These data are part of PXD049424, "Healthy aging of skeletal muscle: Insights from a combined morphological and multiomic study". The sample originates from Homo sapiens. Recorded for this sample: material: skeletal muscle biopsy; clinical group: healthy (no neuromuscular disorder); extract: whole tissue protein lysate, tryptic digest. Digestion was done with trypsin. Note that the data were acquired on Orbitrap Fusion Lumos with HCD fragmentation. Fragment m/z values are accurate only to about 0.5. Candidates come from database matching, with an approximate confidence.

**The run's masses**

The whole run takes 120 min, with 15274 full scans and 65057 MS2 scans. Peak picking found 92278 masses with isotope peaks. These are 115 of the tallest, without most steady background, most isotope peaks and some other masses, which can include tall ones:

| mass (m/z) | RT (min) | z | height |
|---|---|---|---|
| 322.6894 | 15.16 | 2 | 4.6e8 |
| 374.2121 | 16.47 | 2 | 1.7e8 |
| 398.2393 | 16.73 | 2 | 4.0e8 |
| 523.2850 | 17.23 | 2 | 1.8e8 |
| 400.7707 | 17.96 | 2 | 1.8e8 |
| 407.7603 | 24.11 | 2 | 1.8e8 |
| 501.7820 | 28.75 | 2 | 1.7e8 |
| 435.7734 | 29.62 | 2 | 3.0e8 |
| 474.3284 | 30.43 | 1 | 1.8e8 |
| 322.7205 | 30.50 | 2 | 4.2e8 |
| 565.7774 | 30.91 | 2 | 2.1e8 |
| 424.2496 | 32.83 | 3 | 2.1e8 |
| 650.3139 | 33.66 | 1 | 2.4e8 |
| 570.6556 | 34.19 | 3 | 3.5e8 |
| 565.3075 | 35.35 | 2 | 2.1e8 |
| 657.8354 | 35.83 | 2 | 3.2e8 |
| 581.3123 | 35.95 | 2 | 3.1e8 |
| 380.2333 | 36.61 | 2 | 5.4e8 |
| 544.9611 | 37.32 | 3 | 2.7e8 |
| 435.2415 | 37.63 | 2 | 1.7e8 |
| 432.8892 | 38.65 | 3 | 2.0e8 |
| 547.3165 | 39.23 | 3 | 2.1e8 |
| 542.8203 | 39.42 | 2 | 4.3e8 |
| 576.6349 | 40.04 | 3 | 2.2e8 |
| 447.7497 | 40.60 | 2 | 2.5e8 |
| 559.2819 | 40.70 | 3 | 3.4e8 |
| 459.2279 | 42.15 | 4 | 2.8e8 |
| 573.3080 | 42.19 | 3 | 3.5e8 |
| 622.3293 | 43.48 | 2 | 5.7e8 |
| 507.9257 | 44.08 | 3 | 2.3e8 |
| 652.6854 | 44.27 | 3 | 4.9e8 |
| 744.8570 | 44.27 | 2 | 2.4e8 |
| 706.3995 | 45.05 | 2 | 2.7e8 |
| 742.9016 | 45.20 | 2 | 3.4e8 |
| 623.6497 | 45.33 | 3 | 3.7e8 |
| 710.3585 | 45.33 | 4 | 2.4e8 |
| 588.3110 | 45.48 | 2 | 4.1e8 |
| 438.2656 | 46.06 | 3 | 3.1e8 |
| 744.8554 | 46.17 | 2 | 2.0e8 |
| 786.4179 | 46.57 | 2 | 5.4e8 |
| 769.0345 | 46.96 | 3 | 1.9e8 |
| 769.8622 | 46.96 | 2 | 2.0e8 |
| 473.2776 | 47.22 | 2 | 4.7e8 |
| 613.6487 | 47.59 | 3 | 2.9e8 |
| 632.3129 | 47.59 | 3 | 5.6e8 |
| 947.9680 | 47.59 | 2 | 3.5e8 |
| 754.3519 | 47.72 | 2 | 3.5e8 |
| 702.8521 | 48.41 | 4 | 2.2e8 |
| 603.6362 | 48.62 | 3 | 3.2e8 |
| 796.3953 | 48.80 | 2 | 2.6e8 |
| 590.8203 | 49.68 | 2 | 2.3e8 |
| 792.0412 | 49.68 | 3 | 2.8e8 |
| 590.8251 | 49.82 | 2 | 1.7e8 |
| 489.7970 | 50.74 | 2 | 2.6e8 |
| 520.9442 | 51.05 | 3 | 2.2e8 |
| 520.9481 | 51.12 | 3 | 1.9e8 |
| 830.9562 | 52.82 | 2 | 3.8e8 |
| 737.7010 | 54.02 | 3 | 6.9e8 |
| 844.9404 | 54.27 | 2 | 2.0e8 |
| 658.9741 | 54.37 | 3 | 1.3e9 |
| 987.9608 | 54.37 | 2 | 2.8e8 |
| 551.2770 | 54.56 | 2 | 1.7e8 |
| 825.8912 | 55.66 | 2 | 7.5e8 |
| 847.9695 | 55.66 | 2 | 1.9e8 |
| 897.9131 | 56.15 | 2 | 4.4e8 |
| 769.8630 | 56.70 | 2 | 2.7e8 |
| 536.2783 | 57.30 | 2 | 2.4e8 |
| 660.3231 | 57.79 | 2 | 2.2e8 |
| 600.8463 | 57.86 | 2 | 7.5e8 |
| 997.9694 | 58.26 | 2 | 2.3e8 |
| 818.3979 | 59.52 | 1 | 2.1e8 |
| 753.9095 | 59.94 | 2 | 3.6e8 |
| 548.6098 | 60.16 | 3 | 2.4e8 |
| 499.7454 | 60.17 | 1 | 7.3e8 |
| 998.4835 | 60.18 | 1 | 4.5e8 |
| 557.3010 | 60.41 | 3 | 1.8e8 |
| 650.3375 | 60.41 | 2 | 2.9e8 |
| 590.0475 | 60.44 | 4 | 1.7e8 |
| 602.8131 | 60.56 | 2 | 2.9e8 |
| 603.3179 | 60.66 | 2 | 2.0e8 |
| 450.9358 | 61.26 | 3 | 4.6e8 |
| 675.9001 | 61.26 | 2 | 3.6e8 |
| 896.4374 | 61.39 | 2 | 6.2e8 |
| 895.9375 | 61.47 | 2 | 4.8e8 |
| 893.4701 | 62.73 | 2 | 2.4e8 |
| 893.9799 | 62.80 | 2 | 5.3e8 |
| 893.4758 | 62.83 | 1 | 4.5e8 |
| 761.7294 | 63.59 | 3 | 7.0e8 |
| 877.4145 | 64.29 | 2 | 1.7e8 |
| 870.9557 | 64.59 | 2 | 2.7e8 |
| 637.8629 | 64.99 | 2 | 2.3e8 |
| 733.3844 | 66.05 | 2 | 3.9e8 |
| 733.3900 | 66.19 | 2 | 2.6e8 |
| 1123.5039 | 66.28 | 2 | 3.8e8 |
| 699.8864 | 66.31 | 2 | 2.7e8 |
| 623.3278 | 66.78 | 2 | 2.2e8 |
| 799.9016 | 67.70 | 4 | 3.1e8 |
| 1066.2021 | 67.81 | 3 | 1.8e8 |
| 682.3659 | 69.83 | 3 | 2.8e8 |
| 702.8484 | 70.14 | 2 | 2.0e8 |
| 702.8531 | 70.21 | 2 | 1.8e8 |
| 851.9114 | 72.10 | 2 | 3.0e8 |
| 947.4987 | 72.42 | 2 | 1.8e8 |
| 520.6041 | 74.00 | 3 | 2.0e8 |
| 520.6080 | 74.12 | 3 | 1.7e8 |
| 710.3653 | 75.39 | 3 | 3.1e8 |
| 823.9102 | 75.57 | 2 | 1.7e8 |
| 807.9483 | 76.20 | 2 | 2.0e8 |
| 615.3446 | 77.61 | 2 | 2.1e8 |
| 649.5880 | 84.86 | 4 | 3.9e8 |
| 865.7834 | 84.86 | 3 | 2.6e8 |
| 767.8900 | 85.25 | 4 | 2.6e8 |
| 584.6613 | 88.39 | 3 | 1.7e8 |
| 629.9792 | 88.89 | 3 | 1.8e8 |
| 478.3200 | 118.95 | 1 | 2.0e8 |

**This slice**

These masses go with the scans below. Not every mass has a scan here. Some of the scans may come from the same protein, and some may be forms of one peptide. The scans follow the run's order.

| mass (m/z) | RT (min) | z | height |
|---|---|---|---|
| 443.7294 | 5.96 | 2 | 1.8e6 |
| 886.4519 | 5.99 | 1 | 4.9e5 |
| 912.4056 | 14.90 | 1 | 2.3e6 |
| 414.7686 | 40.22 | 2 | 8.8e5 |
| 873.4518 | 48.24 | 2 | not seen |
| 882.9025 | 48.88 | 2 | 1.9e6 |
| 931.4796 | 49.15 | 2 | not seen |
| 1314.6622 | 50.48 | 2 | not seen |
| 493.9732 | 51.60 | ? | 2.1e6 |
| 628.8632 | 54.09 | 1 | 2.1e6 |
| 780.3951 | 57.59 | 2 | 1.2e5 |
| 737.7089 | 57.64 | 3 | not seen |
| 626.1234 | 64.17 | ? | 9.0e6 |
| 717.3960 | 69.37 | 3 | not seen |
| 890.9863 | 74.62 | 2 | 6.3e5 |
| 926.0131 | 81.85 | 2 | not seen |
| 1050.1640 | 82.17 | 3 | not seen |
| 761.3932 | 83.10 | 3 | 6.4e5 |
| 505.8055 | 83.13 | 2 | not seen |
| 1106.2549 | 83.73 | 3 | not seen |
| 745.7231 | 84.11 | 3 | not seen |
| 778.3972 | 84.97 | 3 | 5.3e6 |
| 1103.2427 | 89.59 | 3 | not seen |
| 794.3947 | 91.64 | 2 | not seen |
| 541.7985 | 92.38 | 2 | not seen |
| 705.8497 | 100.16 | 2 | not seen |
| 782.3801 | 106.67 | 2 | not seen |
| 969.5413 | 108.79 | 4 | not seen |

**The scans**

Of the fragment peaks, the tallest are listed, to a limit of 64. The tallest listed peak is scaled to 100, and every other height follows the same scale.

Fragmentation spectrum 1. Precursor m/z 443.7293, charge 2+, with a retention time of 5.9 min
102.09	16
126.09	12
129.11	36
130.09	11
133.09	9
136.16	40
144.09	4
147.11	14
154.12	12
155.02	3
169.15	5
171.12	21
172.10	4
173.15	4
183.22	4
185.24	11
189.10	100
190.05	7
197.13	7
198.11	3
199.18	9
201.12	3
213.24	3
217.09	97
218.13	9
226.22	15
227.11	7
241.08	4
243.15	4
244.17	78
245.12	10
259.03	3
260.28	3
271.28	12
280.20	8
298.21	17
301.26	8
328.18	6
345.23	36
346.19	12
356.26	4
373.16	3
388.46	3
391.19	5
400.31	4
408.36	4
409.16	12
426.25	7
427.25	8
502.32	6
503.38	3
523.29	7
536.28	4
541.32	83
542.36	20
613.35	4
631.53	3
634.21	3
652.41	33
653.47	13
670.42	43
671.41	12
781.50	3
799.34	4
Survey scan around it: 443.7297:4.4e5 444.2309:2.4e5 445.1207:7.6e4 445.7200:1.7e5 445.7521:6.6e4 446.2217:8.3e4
First choice: SEEPVTPK
Probability correct: 99%
Not ruled out: none
Ions assigned: 129.11: y1-H2O+, 147.11: y1+, 189.10: a2+, 199.18: b2-H2O+, 217.09: b2+, 226.22: y2-H2O+, 244.17: y2+, 271.28: y5++, 345.23: y3+, 400.31: y7++, 426.25: y4-H2O+, 427.25: y4-NH3+, 523.29: y5-H2O+, 541.32: y5+, 542.36: y5+ M+1, 670.42: y6+, 671.41: y6+ M+1, 781.50: y7-H2O+, 799.34: y7+

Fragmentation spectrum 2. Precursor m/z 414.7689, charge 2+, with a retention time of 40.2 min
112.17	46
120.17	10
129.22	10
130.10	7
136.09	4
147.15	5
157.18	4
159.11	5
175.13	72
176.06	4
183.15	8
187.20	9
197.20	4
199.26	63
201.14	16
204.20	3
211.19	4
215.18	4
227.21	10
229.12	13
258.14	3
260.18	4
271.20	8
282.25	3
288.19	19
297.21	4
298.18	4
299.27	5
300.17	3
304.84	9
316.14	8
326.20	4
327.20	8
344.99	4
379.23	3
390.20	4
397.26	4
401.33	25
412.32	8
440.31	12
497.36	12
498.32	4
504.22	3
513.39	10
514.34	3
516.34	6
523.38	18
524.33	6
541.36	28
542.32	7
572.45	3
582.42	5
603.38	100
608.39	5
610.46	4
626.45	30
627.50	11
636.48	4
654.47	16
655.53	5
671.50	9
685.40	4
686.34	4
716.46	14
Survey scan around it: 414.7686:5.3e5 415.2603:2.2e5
First choice: [Formyl]-VAKLTIR
Probability correct: 40%
Not ruled out: VVQTLLR [25%]
More than one sequence is compatible with the scan.
Ions assigned for the first candidate: 157.18: y1-H2O+, 175.13: y1+, 199.26: b2+, 288.19: y2+, 299.27: a3+, 327.20: b3+, 412.32: a4+, 440.31: b4+, 513.39: a5+, 523.38: b5-H2O+, 541.36: b5+, 542.32: b5+ M+1, 626.45: a6+, 636.48: b6-H2O+, 654.47: b6+, 655.53: b6+ M+1

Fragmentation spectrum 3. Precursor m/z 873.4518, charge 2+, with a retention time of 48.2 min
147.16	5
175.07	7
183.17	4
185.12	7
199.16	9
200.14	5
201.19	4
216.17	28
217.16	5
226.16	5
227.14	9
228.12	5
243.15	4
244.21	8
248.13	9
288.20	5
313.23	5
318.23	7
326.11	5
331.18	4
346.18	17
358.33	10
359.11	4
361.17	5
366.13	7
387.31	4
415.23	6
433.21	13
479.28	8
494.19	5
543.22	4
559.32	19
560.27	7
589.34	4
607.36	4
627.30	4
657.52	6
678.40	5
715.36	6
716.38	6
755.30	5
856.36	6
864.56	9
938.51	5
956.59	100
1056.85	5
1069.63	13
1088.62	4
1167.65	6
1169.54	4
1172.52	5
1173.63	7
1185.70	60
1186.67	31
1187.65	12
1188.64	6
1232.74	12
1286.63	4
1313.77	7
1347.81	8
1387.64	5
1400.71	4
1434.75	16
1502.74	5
First choice: [Formyl]-FGLSKPSEPSEPTITK
Probability correct: 80%
Not ruled out: none
Ions assigned: 147.16: y1+, 248.13: y2+, 318.23: a3+, 346.18: b3+, 361.17: y3+, 415.23: b4-H2O+, 433.21: b4+, 543.22: b5-H2O+, 559.32: y5+, 560.27: y5+ M+1, 657.52: y12++, 856.36: b8-H2O+, 864.56: p-H2O++, 1088.62: y10+, 1167.65: y11-H2O+, 1169.54: b11-H2O+, 1185.70: y11+, 1186.67: y11+ M+1, 1313.77: y12+, 1400.71: y13+

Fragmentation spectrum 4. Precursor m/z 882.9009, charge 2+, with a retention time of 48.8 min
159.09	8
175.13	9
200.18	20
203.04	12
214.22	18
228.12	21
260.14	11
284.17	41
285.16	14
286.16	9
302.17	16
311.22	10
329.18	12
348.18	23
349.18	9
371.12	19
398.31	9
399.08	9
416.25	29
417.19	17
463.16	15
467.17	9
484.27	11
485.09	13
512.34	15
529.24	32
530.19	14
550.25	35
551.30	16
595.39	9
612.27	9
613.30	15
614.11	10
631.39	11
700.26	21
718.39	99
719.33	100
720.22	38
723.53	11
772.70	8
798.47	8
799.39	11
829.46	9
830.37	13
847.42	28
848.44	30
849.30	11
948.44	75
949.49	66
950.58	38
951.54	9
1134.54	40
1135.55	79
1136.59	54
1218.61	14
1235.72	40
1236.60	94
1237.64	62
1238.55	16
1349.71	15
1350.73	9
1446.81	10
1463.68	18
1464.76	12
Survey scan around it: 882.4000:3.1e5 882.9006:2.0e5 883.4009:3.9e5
First choice: DSVN[Deamidated]LTWTEPASDGGSK
Probability correct: 55%
Not ruled out: none
Ions assigned: 159.09: immonium W, 175.13: a2+, 203.04: b2+, 284.17: b3-H2O+, 302.17: b3+, 348.18: y4+, 417.19: b4+, 463.16: y5+, 512.34: b5-H2O+, 550.25: y6+, 551.30: y6+ M+1, 613.30: b6-H2O+, 631.39: b6+, 718.39: y8+, 723.53: y14-H2O++, 799.39: b7-H2O+, 830.37: y9-NH3+, 847.42: y9+, 948.44: y10+, 1134.54: y11+, 1235.72: y12+, 1463.68: y14+, 1464.76: y14+ M+1

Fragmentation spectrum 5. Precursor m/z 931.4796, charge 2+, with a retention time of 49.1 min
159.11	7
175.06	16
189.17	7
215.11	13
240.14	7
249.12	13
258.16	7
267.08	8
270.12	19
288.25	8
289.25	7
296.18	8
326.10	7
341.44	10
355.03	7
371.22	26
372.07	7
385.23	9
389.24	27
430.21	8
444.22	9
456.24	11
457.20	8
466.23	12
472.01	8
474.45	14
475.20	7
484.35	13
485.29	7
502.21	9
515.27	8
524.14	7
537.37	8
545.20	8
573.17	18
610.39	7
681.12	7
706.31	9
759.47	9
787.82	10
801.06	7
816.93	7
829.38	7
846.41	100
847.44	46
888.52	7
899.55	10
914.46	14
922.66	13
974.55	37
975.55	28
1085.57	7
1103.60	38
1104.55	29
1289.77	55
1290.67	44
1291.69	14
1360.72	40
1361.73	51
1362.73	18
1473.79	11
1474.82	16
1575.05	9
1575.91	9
First choice: STVTLAWEKPLYD[Dehydrated]GGSR
Probability correct: 55%
Not ruled out: STVTLAWEKPLYDGGS[Dehydrated]R [30%]
Same sequence; the site is what is uncertain.
Ions assigned for the first candidate: 159.11: immonium W, 175.06: y1+, 189.17: b2+, 270.12: b3-H2O+, 288.25: b3+, 371.22: b4-H2O+, 372.07: b4-H2O+ M+1, 389.24: b4+, 456.24: y5-NH3+, 484.35: b5-H2O+, 502.21: b5+, 681.12: y12++, 759.47: b7+, 787.82: y14++, 801.06: b15++, 829.38: y8-NH3+, 846.41: y8+, 847.44: y8+ M+1, 888.52: b8+, 922.66: p-H2O++, 974.55: y9+, 975.55: y9+ M+1, 1085.57: y10-H2O+, 1103.60: y10+, 1104.55: y10+ M+1, 1289.77: y11+, 1290.67: y11+ M+1, 1360.72: y12+, 1473.79: y13+

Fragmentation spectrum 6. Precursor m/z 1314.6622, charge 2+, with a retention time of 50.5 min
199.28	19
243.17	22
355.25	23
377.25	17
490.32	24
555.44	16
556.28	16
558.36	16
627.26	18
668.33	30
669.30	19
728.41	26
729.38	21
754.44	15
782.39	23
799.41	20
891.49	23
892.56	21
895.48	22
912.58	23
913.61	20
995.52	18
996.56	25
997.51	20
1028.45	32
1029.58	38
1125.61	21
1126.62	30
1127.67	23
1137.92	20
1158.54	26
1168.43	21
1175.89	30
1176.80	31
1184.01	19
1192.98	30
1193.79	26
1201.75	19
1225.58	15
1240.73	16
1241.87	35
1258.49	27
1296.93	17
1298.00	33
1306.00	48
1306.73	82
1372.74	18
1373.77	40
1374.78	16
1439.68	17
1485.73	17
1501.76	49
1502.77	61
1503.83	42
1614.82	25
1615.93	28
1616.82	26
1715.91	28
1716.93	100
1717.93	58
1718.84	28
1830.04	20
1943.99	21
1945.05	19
First choice: LLQNSENITIEN[Deamidated]TEHYTHLVMK
Probability correct: 50%
Not ruled out: LLQNSENITIENTEHYTHLVMK via the M+1 peak [15%]
Either deamidation, or the instrument picked a heavier isotope.
Ions assigned for the first candidate: 199.28: a2+, 355.25: b3+, 377.25: y3+, 490.32: y4+, 627.26: y5+, 668.33: b6-NH3+, 728.41: y6+, 782.39: b7-NH3+, 799.41: b7+, 891.49: y7+, 895.48: b8-NH3+, 912.58: b8+, 995.52: b9-H2O+, 996.56: b9-NH3+, 1028.45: y8+, 1126.62: b10+, 1127.67: b10+ M+1, 1137.92: y19++, 1201.75: y20++, 1240.73: y10-H2O+, 1241.87: b21++, 1258.49: y10+ or y21++, 1306.00: p-H2O++, 1373.77: y11+, 1374.78: y11+ M+1, 1485.73: y12-NH3+, 1502.77: y12+, 1503.83: y12+ M+1, 1615.93: y13+, 1616.82: y13+ M+1, 1716.93: y14+, 1717.93: y14+ M+1, 1830.04: y15+, 1943.99: y16+, 1945.05: y16+ M+1

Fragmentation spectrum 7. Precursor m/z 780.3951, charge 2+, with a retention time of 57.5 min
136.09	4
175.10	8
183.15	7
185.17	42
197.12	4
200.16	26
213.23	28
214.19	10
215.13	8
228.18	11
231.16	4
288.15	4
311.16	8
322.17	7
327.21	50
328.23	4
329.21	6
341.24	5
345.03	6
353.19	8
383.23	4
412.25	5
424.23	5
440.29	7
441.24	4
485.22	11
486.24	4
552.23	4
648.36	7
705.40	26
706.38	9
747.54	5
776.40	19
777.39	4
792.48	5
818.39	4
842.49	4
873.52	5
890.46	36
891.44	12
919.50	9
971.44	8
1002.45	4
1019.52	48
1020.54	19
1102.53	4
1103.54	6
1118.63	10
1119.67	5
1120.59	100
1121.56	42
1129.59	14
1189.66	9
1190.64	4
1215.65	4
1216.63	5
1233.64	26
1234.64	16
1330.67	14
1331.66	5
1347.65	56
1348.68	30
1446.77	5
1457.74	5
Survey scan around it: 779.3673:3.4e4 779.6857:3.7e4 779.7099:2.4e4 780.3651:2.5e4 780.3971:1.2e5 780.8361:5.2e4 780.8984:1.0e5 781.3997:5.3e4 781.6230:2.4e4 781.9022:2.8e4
First choice: IVNLTENAGYYFR
Probability correct: 99%
Not ruled out: none
Ions assigned: 136.09: immonium Y, 175.10: y1+, 185.17: a2+, 213.23: b2+, 322.17: y2+, 327.21: b3+, 412.25: a4+, 440.29: b4+, 485.22: y3+, 486.24: y3+ M+1, 648.36: y4+, 705.40: y5+, 706.38: y5+ M+1, 776.40: y6+, 777.39: y6+ M+1, 873.52: y7-NH3+, 890.46: y7+, 891.44: y7+ M+1, 1002.45: y8-NH3+, 1019.52: y8+, 1020.54: y8+ M+1, 1102.53: y9-H2O+, 1103.54: y9-NH3+, 1120.59: y9+, 1121.56: y9+ M+1, 1215.65: y10-H2O+, 1216.63: y10-NH3+, 1233.64: y10+, 1234.64: y10+ M+1, 1330.67: y11-NH3+, 1331.66: y11-NH3+ M+1, 1347.65: y11+, 1348.68: y11+ M+1, 1446.77: y12+

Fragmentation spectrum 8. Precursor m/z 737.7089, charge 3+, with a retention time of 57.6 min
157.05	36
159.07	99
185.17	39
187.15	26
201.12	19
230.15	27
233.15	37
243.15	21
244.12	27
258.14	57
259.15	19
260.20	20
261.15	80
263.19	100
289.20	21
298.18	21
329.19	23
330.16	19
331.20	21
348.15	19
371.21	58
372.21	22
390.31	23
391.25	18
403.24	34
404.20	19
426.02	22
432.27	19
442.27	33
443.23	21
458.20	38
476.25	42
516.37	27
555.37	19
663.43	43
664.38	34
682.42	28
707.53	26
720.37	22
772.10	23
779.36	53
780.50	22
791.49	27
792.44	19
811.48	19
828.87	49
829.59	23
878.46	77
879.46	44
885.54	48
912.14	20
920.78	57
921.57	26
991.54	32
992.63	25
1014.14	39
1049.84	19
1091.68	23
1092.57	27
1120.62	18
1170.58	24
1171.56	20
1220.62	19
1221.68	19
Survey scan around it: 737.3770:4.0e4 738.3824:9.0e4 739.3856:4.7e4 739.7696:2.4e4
First choice: LAWALIEDKC[Carbamidomethyl]EAQ[Deamidated]SYTAIK
Probability correct: 90%
Not ruled out: none
Ions assigned: 157.05: a2+, 159.07: immonium W, 185.17: b2+, 243.15: y2-NH3+, 260.20: y2+, 298.18: y5++, 331.20: y3+, 371.21: b3+, 432.27: y4+, 442.27: b4+, 555.37: b5+, 682.42: y6+, 811.48: y7+, 828.87: y14++, 885.54: y15++, 920.78: y16++, 1014.14: y17++, 1049.84: y18++

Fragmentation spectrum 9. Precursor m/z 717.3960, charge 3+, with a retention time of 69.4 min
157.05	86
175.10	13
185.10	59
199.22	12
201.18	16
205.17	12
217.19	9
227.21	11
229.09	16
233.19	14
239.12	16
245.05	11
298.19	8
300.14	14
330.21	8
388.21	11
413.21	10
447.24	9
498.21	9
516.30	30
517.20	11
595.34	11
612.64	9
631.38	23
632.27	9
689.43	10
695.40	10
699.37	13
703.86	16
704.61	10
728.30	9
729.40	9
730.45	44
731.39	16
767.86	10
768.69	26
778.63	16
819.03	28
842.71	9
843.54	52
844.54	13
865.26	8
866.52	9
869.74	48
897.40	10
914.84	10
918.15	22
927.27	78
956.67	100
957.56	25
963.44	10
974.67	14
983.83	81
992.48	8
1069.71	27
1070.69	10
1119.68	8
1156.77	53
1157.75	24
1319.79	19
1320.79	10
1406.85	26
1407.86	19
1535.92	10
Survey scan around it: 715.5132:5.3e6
First choice: AIIDTTESYSLLIVDKVNR
Probability correct: 99%
Not ruled out: none
Ions assigned: 157.05: y1-H2O+ or a2+, 175.10: y1+, 185.10: b2+, 298.19: b3+, 388.21: y3+, 413.21: b4+, 516.30: y4+, 517.20: y4+ M+1, 631.38: y5+, 632.27: y5+ M+1, 703.86: y12++, 730.45: y6+, 731.39: y6+ M+1, 768.69: y13++, 819.03: y14++, 843.54: y7+, 844.54: y7+ M+1, 869.74: y15++, 918.15: y16-H2O++, 927.27: y16++, 956.67: y8+, 957.56: y8+ M+1, 974.67: y17-H2O++, 983.83: y17++, 1069.71: y9+, 1070.69: y9+ M+1, 1156.77: y10+, 1157.75: y10+ M+1, 1319.79: y11+, 1320.79: y11+ M+1, 1406.85: y12+, 1407.86: y12+ M+1, 1535.92: y13+

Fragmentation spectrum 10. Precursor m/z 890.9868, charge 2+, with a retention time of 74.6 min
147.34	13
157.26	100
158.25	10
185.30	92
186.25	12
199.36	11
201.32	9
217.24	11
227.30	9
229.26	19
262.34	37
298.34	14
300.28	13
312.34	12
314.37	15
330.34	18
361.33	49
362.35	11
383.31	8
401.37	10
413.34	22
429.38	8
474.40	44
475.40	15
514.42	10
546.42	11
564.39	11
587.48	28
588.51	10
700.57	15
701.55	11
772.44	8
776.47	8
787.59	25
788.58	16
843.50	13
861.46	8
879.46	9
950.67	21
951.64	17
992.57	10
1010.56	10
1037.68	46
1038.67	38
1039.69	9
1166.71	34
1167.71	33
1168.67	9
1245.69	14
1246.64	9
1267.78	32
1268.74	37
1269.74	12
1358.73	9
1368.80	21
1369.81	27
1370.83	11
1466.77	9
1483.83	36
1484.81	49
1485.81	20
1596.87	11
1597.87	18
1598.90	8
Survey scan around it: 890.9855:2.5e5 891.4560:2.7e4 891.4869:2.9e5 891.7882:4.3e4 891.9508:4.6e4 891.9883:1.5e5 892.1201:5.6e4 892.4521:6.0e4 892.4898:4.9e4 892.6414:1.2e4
Compared with scan 9, this peptide measures about 369.21 Da lighter. Recurring here: scan 9's b2+, b3+ and b4+. Shifted by that mass: that scan's y4+ to 147.34 (y1+ here), y5+ to 262.34 (y2+ here), y6+ to 361.33 (y3+ here), y7+ to 474.40 (y4+ here), y8+ to 587.48 (y5+ here).
First choice: AIIDTTESYSLLIVDK
Probability correct: 99%
Not ruled out: none
Ions assigned: 147.34: y1+, 157.26: a2+, 185.30: b2+, 262.34: y2+, 298.34: b3+, 361.33: y3+, 362.35: y3+ M+1, 413.34: b4+, 474.40: y4+, 475.40: y4+ M+1, 514.42: b5+, 587.48: y5+, 588.51: y5+ M+1, 700.57: y6+, 787.59: y7+, 788.58: y7+ M+1, 950.67: y8+, 1037.68: y9+, 1038.67: y9+ M+1, 1166.71: y10+, 1267.78: y11+, 1368.80: y12+, 1483.83: y13+, 1596.87: y14+

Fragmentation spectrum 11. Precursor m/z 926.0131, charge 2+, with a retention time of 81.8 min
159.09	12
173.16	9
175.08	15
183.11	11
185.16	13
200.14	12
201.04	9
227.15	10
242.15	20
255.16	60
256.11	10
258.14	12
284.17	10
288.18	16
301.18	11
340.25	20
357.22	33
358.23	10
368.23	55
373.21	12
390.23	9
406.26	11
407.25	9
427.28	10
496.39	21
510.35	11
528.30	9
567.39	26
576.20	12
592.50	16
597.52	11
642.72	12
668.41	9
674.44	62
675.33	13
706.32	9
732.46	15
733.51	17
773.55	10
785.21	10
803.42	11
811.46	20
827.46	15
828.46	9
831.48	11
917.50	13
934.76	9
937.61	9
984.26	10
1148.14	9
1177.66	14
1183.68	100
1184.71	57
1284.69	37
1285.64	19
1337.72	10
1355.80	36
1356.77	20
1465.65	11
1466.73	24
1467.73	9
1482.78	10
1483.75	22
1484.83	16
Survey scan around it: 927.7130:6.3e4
First choice: [Formyl]-LLLQATPQFHPGYPLK
Probability correct: 90%
Not ruled out: none
Ions assigned: 227.15: a2+, 242.15: y2-H2O+, 255.16: b2+, 340.25: a3+ or y3-NH3+, 357.22: y3+, 358.23: y3+ M+1, 368.23: b3+, 496.39: b4+, 567.39: b5+, 592.50: y10++, 668.41: b6+, 674.44: y6+, 675.33: y6+ M+1, 811.46: y7+, 1177.66: b10+, 1183.68: y10+, 1184.71: y10+ M+1, 1284.69: y11+, 1285.64: y11+ M+1, 1337.72: y12-H2O+, 1355.80: y12+, 1356.77: y12+ M+1, 1466.73: y13-NH3+, 1467.73: y13-NH3+ M+1, 1483.75: y13+, 1484.83: y13+ M+1

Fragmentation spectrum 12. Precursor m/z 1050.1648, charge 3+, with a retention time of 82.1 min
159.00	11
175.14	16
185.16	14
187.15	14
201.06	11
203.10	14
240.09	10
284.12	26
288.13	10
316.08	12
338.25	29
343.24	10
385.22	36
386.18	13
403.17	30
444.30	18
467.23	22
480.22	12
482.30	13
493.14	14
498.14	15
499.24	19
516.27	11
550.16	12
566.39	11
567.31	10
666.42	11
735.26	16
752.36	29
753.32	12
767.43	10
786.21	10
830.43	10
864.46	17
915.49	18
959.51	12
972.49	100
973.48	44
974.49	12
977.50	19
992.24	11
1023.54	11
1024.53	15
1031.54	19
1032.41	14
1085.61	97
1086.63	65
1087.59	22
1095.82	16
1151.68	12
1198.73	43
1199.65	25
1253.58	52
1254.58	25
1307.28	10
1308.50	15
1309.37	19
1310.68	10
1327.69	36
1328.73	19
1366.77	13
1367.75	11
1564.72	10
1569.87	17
First choice: DSVTLQWEKPEC[Trioxidation]DGGKEILGYWVEYR
Probability correct: 80%
Not ruled out: none
Ions assigned: 159.00: immonium W, 175.14: y1+, 185.16: b2-H2O+, 203.10: b2+, 284.12: b3-H2O+, 338.25: y2+, 385.22: b4-H2O+, 386.18: b4-H2O+ M+1, 403.17: b4+, 467.23: y3+, 516.27: b5+, 566.39: y4+, 752.36: y5+, 753.32: y5+ M+1, 830.43: b7+, 915.49: y6+, 959.51: b8+, 972.49: y7+, 973.48: y7+ M+1, 1031.54: y17++, 1085.61: y8+, 1086.63: y8+ M+1, 1095.82: y18++, 1198.73: y9+, 1199.65: y9+ M+1, 1310.68: y10-NH3+, 1327.69: y10+, 1328.73: y10+ M+1, 1569.87: y13+

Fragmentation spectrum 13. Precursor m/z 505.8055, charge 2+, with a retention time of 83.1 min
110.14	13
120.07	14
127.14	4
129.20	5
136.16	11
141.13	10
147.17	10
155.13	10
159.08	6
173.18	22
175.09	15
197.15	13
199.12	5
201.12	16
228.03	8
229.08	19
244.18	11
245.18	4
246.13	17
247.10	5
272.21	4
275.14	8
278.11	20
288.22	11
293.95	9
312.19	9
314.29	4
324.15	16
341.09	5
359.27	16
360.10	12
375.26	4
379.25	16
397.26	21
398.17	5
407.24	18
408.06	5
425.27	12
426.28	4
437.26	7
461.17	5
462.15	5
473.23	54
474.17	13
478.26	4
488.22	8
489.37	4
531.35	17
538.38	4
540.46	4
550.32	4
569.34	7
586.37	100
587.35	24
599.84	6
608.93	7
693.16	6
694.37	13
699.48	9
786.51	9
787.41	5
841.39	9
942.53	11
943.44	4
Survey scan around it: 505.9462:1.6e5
First choice: E[Dehydrated]ISILNIAR
Probability correct: 80%
Not ruled out: EIS[Dehydrated]ILNIAR [5%]
Same sequence; the site is what is uncertain.
Ions assigned for the first candidate: 175.09: y1+, 197.15: a2+, 229.08: y2-NH3+, 246.13: y2+, 312.19: b3+, 359.27: y3+, 397.26: a4+, 407.24: b4-H2O+, 408.06: b4-H2O+ M+1, 425.27: b4+, 426.28: b4+ M+1, 473.23: y4+, 474.17: y4+ M+1, 538.38: b5+, 569.34: y5-NH3+, 586.37: y5+, 587.35: y5+ M+1, 699.48: y6+, 786.51: y7+, 787.41: y7+ M+1

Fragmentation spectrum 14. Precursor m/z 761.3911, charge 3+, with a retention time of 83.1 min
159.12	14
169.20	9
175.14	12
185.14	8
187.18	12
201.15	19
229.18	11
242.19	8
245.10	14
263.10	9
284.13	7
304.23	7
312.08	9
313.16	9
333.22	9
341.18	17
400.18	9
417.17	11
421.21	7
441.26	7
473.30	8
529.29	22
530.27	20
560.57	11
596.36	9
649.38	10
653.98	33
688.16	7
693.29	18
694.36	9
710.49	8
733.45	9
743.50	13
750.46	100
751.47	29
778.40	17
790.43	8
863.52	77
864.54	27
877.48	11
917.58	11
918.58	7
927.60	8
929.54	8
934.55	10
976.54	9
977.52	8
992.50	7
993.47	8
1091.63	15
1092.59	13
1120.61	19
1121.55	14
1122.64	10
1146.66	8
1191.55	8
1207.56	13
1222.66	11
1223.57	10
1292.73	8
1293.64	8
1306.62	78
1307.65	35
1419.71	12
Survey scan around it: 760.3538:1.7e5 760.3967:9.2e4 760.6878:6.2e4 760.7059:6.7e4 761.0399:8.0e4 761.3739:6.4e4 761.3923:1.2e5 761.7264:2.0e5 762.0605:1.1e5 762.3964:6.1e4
First choice: VSWRPPADD[Dehydrated]GGADILGYILER
Probability correct: 45%
Not ruled out: VSWRPPAD[Dehydrated]DGGADILGYILER [40%]
Same sequence; the site is what is uncertain.
Ions assigned for the first candidate: 159.12: immonium W, 169.20: b2-H2O+, 175.14: y1+, 187.18: b2+, 304.23: y2+, 400.18: y3-NH3+, 417.17: y3+, 529.29: b4+, 596.36: b12++, 653.98: b13++, 693.29: y5+, 694.36: y5+ M+1, 710.49: b14++, 733.45: y6-NH3+, 750.46: y6+, 751.47: y6+ M+1, 863.52: y7+, 864.54: y7+ M+1, 976.54: y8+, 1091.63: y9+, 1092.59: y9+ M+1, 1120.61: b11+, 1121.55: b11+ M+1, 1191.55: b12+, 1306.62: b13+, 1307.65: b13+ M+1, 1419.71: b14+

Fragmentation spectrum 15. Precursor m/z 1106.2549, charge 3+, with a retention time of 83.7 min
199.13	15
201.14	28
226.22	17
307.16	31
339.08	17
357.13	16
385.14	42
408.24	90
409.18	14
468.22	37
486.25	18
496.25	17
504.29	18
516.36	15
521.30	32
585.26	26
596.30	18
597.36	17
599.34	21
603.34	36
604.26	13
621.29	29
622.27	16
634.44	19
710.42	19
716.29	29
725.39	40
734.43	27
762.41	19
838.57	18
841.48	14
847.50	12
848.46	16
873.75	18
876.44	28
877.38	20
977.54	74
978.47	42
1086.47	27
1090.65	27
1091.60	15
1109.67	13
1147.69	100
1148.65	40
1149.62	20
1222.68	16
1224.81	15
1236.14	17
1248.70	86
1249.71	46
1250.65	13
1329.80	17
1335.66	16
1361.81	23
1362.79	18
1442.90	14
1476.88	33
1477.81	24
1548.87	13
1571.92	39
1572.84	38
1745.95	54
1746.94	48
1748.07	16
First choice: EAFSSVIIKEPQIEPTADLTGITNQLITC[Carbamidomethyl]K
Probability correct: 99%
Not ruled out: none
Ions assigned: 201.14: b2+, 307.16: y2+, 408.24: y3+, 409.18: y3+ M+1, 504.29: b5-H2O+ or y4-NH3+, 521.30: y4+, 603.34: b6-H2O+, 604.26: b6-H2O+ M+1, 621.29: b6+, 634.44: y5+, 734.43: b7+, 762.41: y6+, 847.50: b8+, 873.75: y16++, 876.44: y7+, 977.54: y8+, 978.47: y8+ M+1, 1090.65: y9+, 1091.60: y9+ M+1, 1147.69: y10+, 1148.65: y10+ M+1, 1236.14: y22++, 1248.70: y11+, 1249.71: y11+ M+1, 1329.80: b12+, 1361.81: y12+, 1362.79: y12+ M+1, 1442.90: b13+, 1476.88: y13+, 1477.81: y13+ M+1, 1571.92: b14+, 1572.84: b14+ M+1, 1745.95: y16+, 1746.94: y16+ M+1

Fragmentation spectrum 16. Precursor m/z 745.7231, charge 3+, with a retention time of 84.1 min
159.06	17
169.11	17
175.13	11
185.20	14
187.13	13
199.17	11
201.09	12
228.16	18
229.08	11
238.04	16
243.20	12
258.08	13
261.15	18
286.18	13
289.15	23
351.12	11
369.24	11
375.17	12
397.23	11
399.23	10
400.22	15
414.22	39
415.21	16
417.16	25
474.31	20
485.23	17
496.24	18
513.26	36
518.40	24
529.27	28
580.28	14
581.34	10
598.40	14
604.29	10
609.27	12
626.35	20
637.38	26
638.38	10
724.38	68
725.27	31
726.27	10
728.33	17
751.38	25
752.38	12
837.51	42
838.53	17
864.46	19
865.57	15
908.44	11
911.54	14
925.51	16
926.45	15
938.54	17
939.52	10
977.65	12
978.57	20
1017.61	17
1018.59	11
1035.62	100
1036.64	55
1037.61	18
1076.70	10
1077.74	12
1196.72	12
First choice: LNWVIVEGEC[Carbamidomethyl]PTLSYVVTR
Probability correct: 99%
Not ruled out: none
Ions assigned: 159.06: immonium W, 175.13: y1+, 228.16: b2+, 375.17: y3+, 397.23: b3-NH3+, 414.22: b3+, 474.31: y4+, 496.24: b4-NH3+, 513.26: b4+, 518.40: y9++, 598.40: y10++ or a5+, 626.35: b5+, 637.38: y5+, 638.38: y5+ M+1, 724.38: y6+, 725.27: y6+ M+1, 837.51: y7+, 838.53: y7+ M+1, 911.54: b8+ or y16++, 938.54: y8+, 939.52: y8+ M+1, 1017.61: y9-H2O+, 1018.59: y9-H2O+ M+1, 1035.62: y9+, 1036.64: y9+ M+1

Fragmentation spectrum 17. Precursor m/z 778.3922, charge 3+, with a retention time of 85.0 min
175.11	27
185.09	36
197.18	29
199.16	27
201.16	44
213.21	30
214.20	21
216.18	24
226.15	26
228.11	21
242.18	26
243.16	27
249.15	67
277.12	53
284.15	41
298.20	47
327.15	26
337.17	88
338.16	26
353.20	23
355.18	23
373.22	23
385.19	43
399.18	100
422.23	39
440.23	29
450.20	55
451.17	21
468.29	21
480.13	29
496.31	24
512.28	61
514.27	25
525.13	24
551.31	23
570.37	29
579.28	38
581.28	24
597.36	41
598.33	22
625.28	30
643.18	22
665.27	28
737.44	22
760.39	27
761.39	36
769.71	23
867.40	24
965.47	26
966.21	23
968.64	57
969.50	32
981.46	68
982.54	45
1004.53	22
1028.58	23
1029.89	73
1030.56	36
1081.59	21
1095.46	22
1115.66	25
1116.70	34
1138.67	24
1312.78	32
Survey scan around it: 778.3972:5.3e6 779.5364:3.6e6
First choice: EPQIEPTADLTGITNQLITC[Trioxidation]K
Probability correct: 90%
Not ruled out: none
Ions assigned: 199.16: a2+, 298.20: y2+, 327.15: a3+, 337.17: b3-H2O+, 355.18: b3+, 399.18: y3+, 468.29: b4+, 512.28: y4+, 579.28: b5-H2O+, 597.36: b5+, 625.28: y5+, 867.40: y7+, 981.46: b9+, 982.54: b9+ M+1, 1081.59: y9+, 1138.67: y10+

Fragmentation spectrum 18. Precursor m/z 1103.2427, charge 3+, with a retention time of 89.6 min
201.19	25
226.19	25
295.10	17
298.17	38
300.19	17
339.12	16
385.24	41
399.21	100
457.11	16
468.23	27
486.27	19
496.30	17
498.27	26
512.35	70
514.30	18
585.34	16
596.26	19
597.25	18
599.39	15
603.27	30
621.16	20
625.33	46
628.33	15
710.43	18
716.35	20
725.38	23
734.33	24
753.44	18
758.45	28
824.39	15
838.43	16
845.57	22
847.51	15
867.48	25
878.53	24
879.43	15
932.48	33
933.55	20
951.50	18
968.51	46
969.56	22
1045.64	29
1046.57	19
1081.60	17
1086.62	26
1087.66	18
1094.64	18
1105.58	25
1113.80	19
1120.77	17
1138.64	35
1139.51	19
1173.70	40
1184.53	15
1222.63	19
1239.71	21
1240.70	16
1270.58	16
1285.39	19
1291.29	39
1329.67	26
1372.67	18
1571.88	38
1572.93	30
Against scan 15, this peptide measures about 9.04 Da lighter. The peaks in common include scan 15's b2+, b7+, b8+, b12+ and b14+. Moved by the same mass: scan 15's y2+ to 298.17, y3+ to 399.21, y4+ to 512.35, y5+ to 625.33, y6+ to 753.44.
First choice: EAFSSVIIKEPQIEPTADLTGITNQLITC[Trioxidation]K
Probability correct: 90%
Not ruled out: none
Ions assigned: 201.19: b2+, 298.17: y2+, 399.21: y3+, 512.35: y4+, 603.27: b6-H2O+, 625.33: y5+, 716.35: b7-H2O+, 734.33: b7+, 753.44: y6+, 847.51: b8+, 867.48: y7+, 951.50: y8-NH3+, 968.51: y8+, 969.56: y8+ M+1, 1081.60: y9+, 1086.62: b10-H2O+, 1138.64: y10+, 1139.51: y10+ M+1, 1173.70: a11+, 1239.71: y11+, 1240.70: y11+ M+1, 1329.67: b12+, 1571.88: b14+, 1572.93: b14+ M+1

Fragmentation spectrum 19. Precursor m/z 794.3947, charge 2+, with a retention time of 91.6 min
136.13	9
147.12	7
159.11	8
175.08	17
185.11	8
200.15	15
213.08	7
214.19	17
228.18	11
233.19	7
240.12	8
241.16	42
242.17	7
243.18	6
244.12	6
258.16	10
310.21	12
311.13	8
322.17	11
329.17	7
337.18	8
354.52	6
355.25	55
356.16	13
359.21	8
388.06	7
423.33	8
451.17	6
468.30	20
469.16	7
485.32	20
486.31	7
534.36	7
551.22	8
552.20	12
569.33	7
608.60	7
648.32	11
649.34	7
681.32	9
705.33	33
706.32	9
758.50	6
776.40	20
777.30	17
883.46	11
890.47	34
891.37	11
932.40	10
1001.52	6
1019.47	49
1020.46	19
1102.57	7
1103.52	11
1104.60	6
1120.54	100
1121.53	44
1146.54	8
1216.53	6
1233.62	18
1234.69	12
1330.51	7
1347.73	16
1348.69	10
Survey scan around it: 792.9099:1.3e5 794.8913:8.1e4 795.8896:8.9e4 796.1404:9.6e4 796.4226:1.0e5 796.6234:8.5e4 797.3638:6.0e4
Against scan 7, the neutral mass is about 28.00 Da heavier. The peaks in common include that scan's y4+, y5+, y6+, y7+, y8+, y9+, y10+ and y11+. Moved by the same mass: scan 7's b2+ to 241.16, b3+ to 355.25, b4+ to 468.30.
First choice: [Formyl]-IVNLTENAGYYFR
Probability correct: 80%
Not ruled out: none
Ions assigned: 136.13: immonium Y, 175.08: y1+, 213.08: a2+, 241.16: b2+, 322.17: y2+, 337.18: b3-H2O+, 355.25: b3+, 356.16: b3+ M+1, 451.17: b4-NH3+, 468.30: b4+, 469.16: b4+ M+1, 485.32: y3+, 486.31: y3+ M+1, 551.22: b5-H2O+, 569.33: b5+, 648.32: y4+, 681.32: b6-NH3+, 705.33: y5+, 706.32: y5+ M+1, 776.40: y6+, 883.46: b8+, 890.47: y7+, 891.37: y7+ M+1, 1001.52: y8-H2O+, 1019.47: y8+, 1020.46: y8+ M+1, 1102.57: y9-H2O+, 1103.52: b10+, 1104.60: b10+ M+1, 1120.54: y9+, 1121.53: y9+ M+1, 1216.53: y10-NH3+, 1233.62: y10+, 1234.69: y10+ M+1, 1347.73: y11+, 1348.69: y11+ M+1

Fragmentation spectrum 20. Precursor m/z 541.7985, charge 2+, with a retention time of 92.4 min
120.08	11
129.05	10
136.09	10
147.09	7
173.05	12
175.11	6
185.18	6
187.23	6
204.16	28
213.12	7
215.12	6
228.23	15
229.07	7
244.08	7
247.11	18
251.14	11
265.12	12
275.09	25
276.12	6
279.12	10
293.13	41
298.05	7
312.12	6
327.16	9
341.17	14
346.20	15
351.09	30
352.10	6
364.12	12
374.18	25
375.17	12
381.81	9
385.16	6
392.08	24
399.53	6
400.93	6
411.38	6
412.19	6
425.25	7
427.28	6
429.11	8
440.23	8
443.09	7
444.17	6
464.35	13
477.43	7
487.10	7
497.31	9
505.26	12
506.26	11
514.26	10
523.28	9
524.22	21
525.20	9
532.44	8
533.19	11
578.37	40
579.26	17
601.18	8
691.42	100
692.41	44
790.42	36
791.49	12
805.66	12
First choice: [Formyl]-YTVINLFGK
Probability correct: 75%
Not ruled out: YT[Formyl]VINLFGK [15%]
Same sequence; the site is what is uncertain.
Ions assigned for the first candidate: 120.08: immonium F, 129.05: y1-H2O+, 136.09: immonium Y, 147.09: y1+, 204.16: y2+, 265.12: a2+, 275.09: b2-H2O+, 293.13: b2+, 346.20: y6++, 351.09: y3+, 352.10: y3+ M+1, 364.12: a3+, 374.18: b3-H2O+, 392.08: b3+, 464.35: y4+, 505.26: b4+, 578.37: y5+, 579.26: y5+ M+1, 691.42: y6+, 692.41: y6+ M+1, 790.42: y7+, 791.49: y7+ M+1

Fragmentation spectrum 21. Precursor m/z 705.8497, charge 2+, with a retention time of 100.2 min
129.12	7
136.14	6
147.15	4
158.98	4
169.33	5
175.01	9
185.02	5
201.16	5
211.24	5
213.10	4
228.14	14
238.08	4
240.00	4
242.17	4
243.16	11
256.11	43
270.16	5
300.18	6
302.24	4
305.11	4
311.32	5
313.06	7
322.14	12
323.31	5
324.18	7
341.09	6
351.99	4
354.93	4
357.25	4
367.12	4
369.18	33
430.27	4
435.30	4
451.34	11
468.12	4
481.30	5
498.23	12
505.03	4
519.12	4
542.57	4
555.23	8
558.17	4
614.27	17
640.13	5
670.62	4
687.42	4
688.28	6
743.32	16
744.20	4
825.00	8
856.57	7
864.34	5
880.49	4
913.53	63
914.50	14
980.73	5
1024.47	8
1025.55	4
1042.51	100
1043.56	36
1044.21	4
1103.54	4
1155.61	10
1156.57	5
First choice: [Formyl]-NLIEGLEYEFR
Probability correct: 80%
Not ruled out: none
Ions assigned: 136.14: immonium Y, 175.01: y1+, 228.14: a2+, 238.08: b2-H2O+, 256.11: b2+, 305.11: y2-NH3+, 322.14: y2+, 369.18: b3+, 451.34: y3+, 481.30: b4-NH3+, 498.23: b4+, 555.23: b5+, 614.27: y4+, 743.32: y5+, 744.20: y5+ M+1, 913.53: y7+, 914.50: y7+ M+1, 1024.47: y8-H2O+, 1025.55: y8-H2O+ M+1, 1042.51: y8+, 1043.56: y8+ M+1, 1155.61: y9+, 1156.57: y9+ M+1

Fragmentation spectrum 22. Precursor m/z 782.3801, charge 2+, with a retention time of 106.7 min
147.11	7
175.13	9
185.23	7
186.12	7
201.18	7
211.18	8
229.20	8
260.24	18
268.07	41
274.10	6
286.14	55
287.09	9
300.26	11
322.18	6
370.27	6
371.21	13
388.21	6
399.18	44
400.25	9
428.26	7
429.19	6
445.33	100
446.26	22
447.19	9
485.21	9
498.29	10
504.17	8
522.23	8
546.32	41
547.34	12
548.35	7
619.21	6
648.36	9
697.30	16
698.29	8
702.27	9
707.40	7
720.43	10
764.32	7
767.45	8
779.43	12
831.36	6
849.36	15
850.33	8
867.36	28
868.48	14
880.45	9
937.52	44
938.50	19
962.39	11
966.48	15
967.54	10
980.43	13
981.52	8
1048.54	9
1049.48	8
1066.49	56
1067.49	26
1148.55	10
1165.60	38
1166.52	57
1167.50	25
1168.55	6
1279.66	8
First choice: [Formyl]-ISGLVEGTMYYFR
Probability correct: 85%
Not ruled out: none
Ions assigned: 175.13: y1+, 201.18: a2+, 211.18: b2-H2O+, 229.20: b2+, 268.07: b3-H2O+, 286.14: b3+, 322.18: y2+, 371.21: a4+, 399.18: b4+, 400.25: b4+ M+1, 485.21: y3+, 498.29: b5+, 648.36: y4+, 767.45: b8-H2O+, 779.43: y5+, 880.45: y6+, 937.52: y7+, 938.50: y7+ M+1, 1048.54: y8-H2O+, 1066.49: y8+, 1067.49: y8+ M+1, 1148.55: y9-NH3+, 1165.60: y9+

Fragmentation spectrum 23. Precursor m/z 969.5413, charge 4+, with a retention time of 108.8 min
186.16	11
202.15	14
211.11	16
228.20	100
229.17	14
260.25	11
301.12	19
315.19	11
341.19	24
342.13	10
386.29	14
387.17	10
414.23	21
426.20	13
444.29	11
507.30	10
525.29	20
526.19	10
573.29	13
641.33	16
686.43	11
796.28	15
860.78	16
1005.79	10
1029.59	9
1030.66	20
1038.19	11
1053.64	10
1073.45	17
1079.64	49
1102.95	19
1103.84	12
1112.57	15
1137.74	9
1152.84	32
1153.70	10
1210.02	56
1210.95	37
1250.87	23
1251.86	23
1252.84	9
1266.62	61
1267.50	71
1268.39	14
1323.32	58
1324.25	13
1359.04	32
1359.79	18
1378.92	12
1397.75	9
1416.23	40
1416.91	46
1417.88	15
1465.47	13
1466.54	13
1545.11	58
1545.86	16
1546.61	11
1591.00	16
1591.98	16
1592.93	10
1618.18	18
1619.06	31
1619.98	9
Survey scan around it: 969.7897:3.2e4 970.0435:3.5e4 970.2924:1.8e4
First choice: VQLSNVFGTVDAILDVEIQDKPDKPTGPIVIEALLK
Probability correct: 99%
Not ruled out: none
Ions assigned: 211.11: b2-NH3+, 228.20: b2+, 260.25: y2+, 341.19: b3+, 444.29: y4+, 525.29: b5-NH3+, 573.29: y5+, 641.33: b6+, 686.43: y6+, 796.28: y15++, 1038.19: y19++, 1102.95: y20++, 1210.02: y22++, 1250.87: y12+, 1251.86: y12+ M+1, 1266.62: y23++, 1378.92: y13+, 1416.23: y26++, 1465.47: y27++, 1545.86: b29++, 1591.00: y15+, 1591.98: y15+ M+1, 1618.18: y30++

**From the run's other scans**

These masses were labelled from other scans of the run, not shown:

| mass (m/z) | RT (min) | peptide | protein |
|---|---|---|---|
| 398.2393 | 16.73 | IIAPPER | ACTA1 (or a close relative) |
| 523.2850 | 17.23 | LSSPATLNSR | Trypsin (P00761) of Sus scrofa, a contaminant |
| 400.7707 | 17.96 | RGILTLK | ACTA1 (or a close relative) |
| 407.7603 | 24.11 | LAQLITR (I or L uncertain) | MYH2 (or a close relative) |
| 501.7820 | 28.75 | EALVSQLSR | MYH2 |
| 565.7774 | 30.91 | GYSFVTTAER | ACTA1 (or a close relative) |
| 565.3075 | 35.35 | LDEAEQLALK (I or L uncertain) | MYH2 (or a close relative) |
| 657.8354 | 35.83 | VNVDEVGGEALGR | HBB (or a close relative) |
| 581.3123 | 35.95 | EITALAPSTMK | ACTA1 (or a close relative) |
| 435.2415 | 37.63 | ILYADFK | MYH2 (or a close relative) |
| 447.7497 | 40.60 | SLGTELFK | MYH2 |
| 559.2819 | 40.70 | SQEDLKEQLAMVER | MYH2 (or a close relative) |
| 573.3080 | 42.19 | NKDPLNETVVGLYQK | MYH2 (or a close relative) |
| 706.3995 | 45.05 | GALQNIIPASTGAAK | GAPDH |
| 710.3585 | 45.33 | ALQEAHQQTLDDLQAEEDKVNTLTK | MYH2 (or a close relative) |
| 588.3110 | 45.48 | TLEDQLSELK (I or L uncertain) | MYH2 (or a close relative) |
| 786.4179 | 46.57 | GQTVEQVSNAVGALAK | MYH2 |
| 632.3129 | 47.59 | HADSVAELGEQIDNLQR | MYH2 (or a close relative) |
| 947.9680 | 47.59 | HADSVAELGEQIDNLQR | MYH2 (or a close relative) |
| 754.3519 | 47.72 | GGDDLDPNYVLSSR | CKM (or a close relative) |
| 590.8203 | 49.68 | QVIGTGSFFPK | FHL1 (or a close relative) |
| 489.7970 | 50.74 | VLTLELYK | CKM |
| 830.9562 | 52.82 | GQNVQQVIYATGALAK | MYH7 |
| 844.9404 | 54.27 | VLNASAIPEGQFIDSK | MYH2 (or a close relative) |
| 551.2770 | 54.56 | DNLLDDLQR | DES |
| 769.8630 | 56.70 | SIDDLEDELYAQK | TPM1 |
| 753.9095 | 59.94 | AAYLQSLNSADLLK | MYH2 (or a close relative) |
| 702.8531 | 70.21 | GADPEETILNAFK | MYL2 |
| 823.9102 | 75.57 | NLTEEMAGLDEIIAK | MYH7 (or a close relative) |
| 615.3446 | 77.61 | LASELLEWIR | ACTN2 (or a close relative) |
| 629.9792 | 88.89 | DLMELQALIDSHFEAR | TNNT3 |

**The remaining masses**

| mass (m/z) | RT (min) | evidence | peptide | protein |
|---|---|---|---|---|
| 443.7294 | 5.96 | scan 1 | SEEPVTPK | TTN |
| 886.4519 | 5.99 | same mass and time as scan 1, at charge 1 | SEEPVTPK | TTN |
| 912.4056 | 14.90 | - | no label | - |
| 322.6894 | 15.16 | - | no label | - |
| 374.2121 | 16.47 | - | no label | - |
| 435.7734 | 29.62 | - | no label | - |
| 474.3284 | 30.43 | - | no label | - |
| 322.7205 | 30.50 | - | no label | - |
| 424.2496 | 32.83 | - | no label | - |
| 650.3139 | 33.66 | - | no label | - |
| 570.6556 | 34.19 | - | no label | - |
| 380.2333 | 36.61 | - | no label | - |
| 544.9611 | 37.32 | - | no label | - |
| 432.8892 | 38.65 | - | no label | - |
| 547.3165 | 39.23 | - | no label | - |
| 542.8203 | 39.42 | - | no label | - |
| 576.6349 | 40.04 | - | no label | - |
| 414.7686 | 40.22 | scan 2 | [Formyl]-VAKLTIR (only a guess) | TTN (or a close relative), if the peptide is right |
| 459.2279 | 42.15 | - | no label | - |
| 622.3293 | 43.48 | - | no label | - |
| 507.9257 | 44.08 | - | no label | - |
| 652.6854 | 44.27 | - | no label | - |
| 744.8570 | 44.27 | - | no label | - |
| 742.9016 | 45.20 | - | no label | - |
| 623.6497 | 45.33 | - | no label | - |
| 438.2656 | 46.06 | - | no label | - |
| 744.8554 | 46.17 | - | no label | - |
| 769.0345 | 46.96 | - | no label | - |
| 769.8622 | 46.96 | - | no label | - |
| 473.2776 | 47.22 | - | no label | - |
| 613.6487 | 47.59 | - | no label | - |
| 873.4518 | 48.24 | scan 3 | [Formyl]-FGLSKPSEPSEPTITK (uncertain) | TTN, if the peptide is right |
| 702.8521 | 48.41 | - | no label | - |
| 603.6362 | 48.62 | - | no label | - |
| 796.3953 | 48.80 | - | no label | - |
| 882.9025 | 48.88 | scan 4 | DSVN[Deamidated]LTWTEPASDGGSK (uncertain) | TTN, if the peptide is right |
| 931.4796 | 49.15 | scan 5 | STVTLAWEKPLYD[Dehydrated]GGSR (site uncertain) | TTN |
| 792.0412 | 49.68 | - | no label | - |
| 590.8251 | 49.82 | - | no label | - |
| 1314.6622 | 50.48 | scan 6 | LLQNSENITIEN[Deamidated]TEHYTHLVMK (only a guess) | TTN, if the peptide is right |
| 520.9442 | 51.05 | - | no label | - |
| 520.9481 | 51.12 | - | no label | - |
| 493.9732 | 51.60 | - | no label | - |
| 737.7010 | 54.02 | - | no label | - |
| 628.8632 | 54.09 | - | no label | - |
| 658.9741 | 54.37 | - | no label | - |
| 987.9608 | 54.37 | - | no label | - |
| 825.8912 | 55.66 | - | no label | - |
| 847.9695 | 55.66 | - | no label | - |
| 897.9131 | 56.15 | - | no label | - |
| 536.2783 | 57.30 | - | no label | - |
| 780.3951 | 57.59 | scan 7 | IVNLTENAGYYFR | TTN |
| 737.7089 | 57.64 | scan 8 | LAWALIEDKC[Carbamidomethyl]EAQ[Deamidated]SYTAIK | TTN |
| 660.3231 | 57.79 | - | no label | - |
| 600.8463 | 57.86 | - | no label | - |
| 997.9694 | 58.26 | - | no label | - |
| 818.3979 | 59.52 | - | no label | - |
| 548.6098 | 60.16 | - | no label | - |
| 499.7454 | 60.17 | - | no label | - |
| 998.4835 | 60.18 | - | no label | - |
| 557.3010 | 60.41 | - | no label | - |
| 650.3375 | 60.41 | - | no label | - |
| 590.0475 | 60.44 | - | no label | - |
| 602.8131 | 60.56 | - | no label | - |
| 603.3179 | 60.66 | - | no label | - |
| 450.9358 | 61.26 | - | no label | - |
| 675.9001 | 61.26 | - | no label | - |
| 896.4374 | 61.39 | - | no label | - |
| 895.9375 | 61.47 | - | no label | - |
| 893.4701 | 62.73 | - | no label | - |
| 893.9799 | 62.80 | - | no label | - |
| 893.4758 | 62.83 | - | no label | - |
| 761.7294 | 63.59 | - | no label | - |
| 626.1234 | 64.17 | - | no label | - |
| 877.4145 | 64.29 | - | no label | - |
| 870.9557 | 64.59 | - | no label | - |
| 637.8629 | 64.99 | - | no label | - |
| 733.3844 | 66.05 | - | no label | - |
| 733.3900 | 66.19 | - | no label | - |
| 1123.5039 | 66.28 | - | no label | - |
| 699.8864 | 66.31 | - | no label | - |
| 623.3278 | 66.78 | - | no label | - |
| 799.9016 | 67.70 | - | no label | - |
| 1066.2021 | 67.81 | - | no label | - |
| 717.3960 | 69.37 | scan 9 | AIIDTTESYSLLIVDKVNR | TTN |
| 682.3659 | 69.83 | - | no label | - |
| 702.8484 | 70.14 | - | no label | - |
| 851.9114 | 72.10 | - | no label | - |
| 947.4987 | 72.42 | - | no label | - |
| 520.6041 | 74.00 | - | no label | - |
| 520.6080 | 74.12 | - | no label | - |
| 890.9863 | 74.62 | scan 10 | AIIDTTESYSLLIVDK | TTN |
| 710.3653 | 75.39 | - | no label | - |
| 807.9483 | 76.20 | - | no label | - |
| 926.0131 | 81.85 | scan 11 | [Formyl]-LLLQATPQFHPGYPLK | TTN |
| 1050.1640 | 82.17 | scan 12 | DSVTLQWEKPEC[Trioxidation]DGGKEILGYWVEYR (uncertain) | TTN, if the peptide is right |
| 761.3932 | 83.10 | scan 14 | VSWRPPADD[Dehydrated]GGADILGYILER (site uncertain) | TTN |
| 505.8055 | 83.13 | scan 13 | E[Dehydrated]ISILNIAR (site uncertain) | TTN |
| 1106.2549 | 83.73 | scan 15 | EAFSSVIIKEPQIEPTADLTGITNQLITC[Carbamidomethyl]K | TTN |
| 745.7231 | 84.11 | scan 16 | LNWVIVEGEC[Carbamidomethyl]PTLSYVVTR | TTN |
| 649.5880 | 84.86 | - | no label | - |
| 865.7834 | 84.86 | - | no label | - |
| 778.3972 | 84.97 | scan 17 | EPQIEPTADLTGITNQLITC[Trioxidation]K | TTN |
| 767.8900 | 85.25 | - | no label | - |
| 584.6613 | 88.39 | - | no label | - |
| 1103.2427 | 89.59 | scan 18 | EAFSSVIIKEPQIEPTADLTGITNQLITC[Trioxidation]K | TTN |
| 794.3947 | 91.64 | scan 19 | [Formyl]-IVNLTENAGYYFR (uncertain) | TTN, if the peptide is right |
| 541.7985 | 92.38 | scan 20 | [Formyl]-YTVINLFGK (site uncertain) | TTN |
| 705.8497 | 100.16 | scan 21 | [Formyl]-NLIEGLEYEFR (uncertain) | TTN, if the peptide is right |
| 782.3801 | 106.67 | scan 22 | [Formyl]-ISGLVEGTMYYFR | TTN |
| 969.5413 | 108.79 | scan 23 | VQLSNVFGTVDAILDVEIQDKPDKPTGPIVIEALLK | TTN |
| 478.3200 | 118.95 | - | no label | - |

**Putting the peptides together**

- Scans 1, 5, 7, 8, 9, 10, 11, 13, 14, 15, 16, 17, 18, 20, 22 and 23: 15 peptides of Titin (TTN, Q8WZ42). These scans cover residues 29024-29042, 29558-29587, 30112-30130, 30418-30436, 30525-30537, 30576-30592, 31174-31194, 31243-31250, 31547-31562, 31629-31664, 31712-31724, 32106-32114 and 32222-32230 of its 34350 residues. Scans 2, 3, 4, 6, 12, 19 and 21 may belong here too.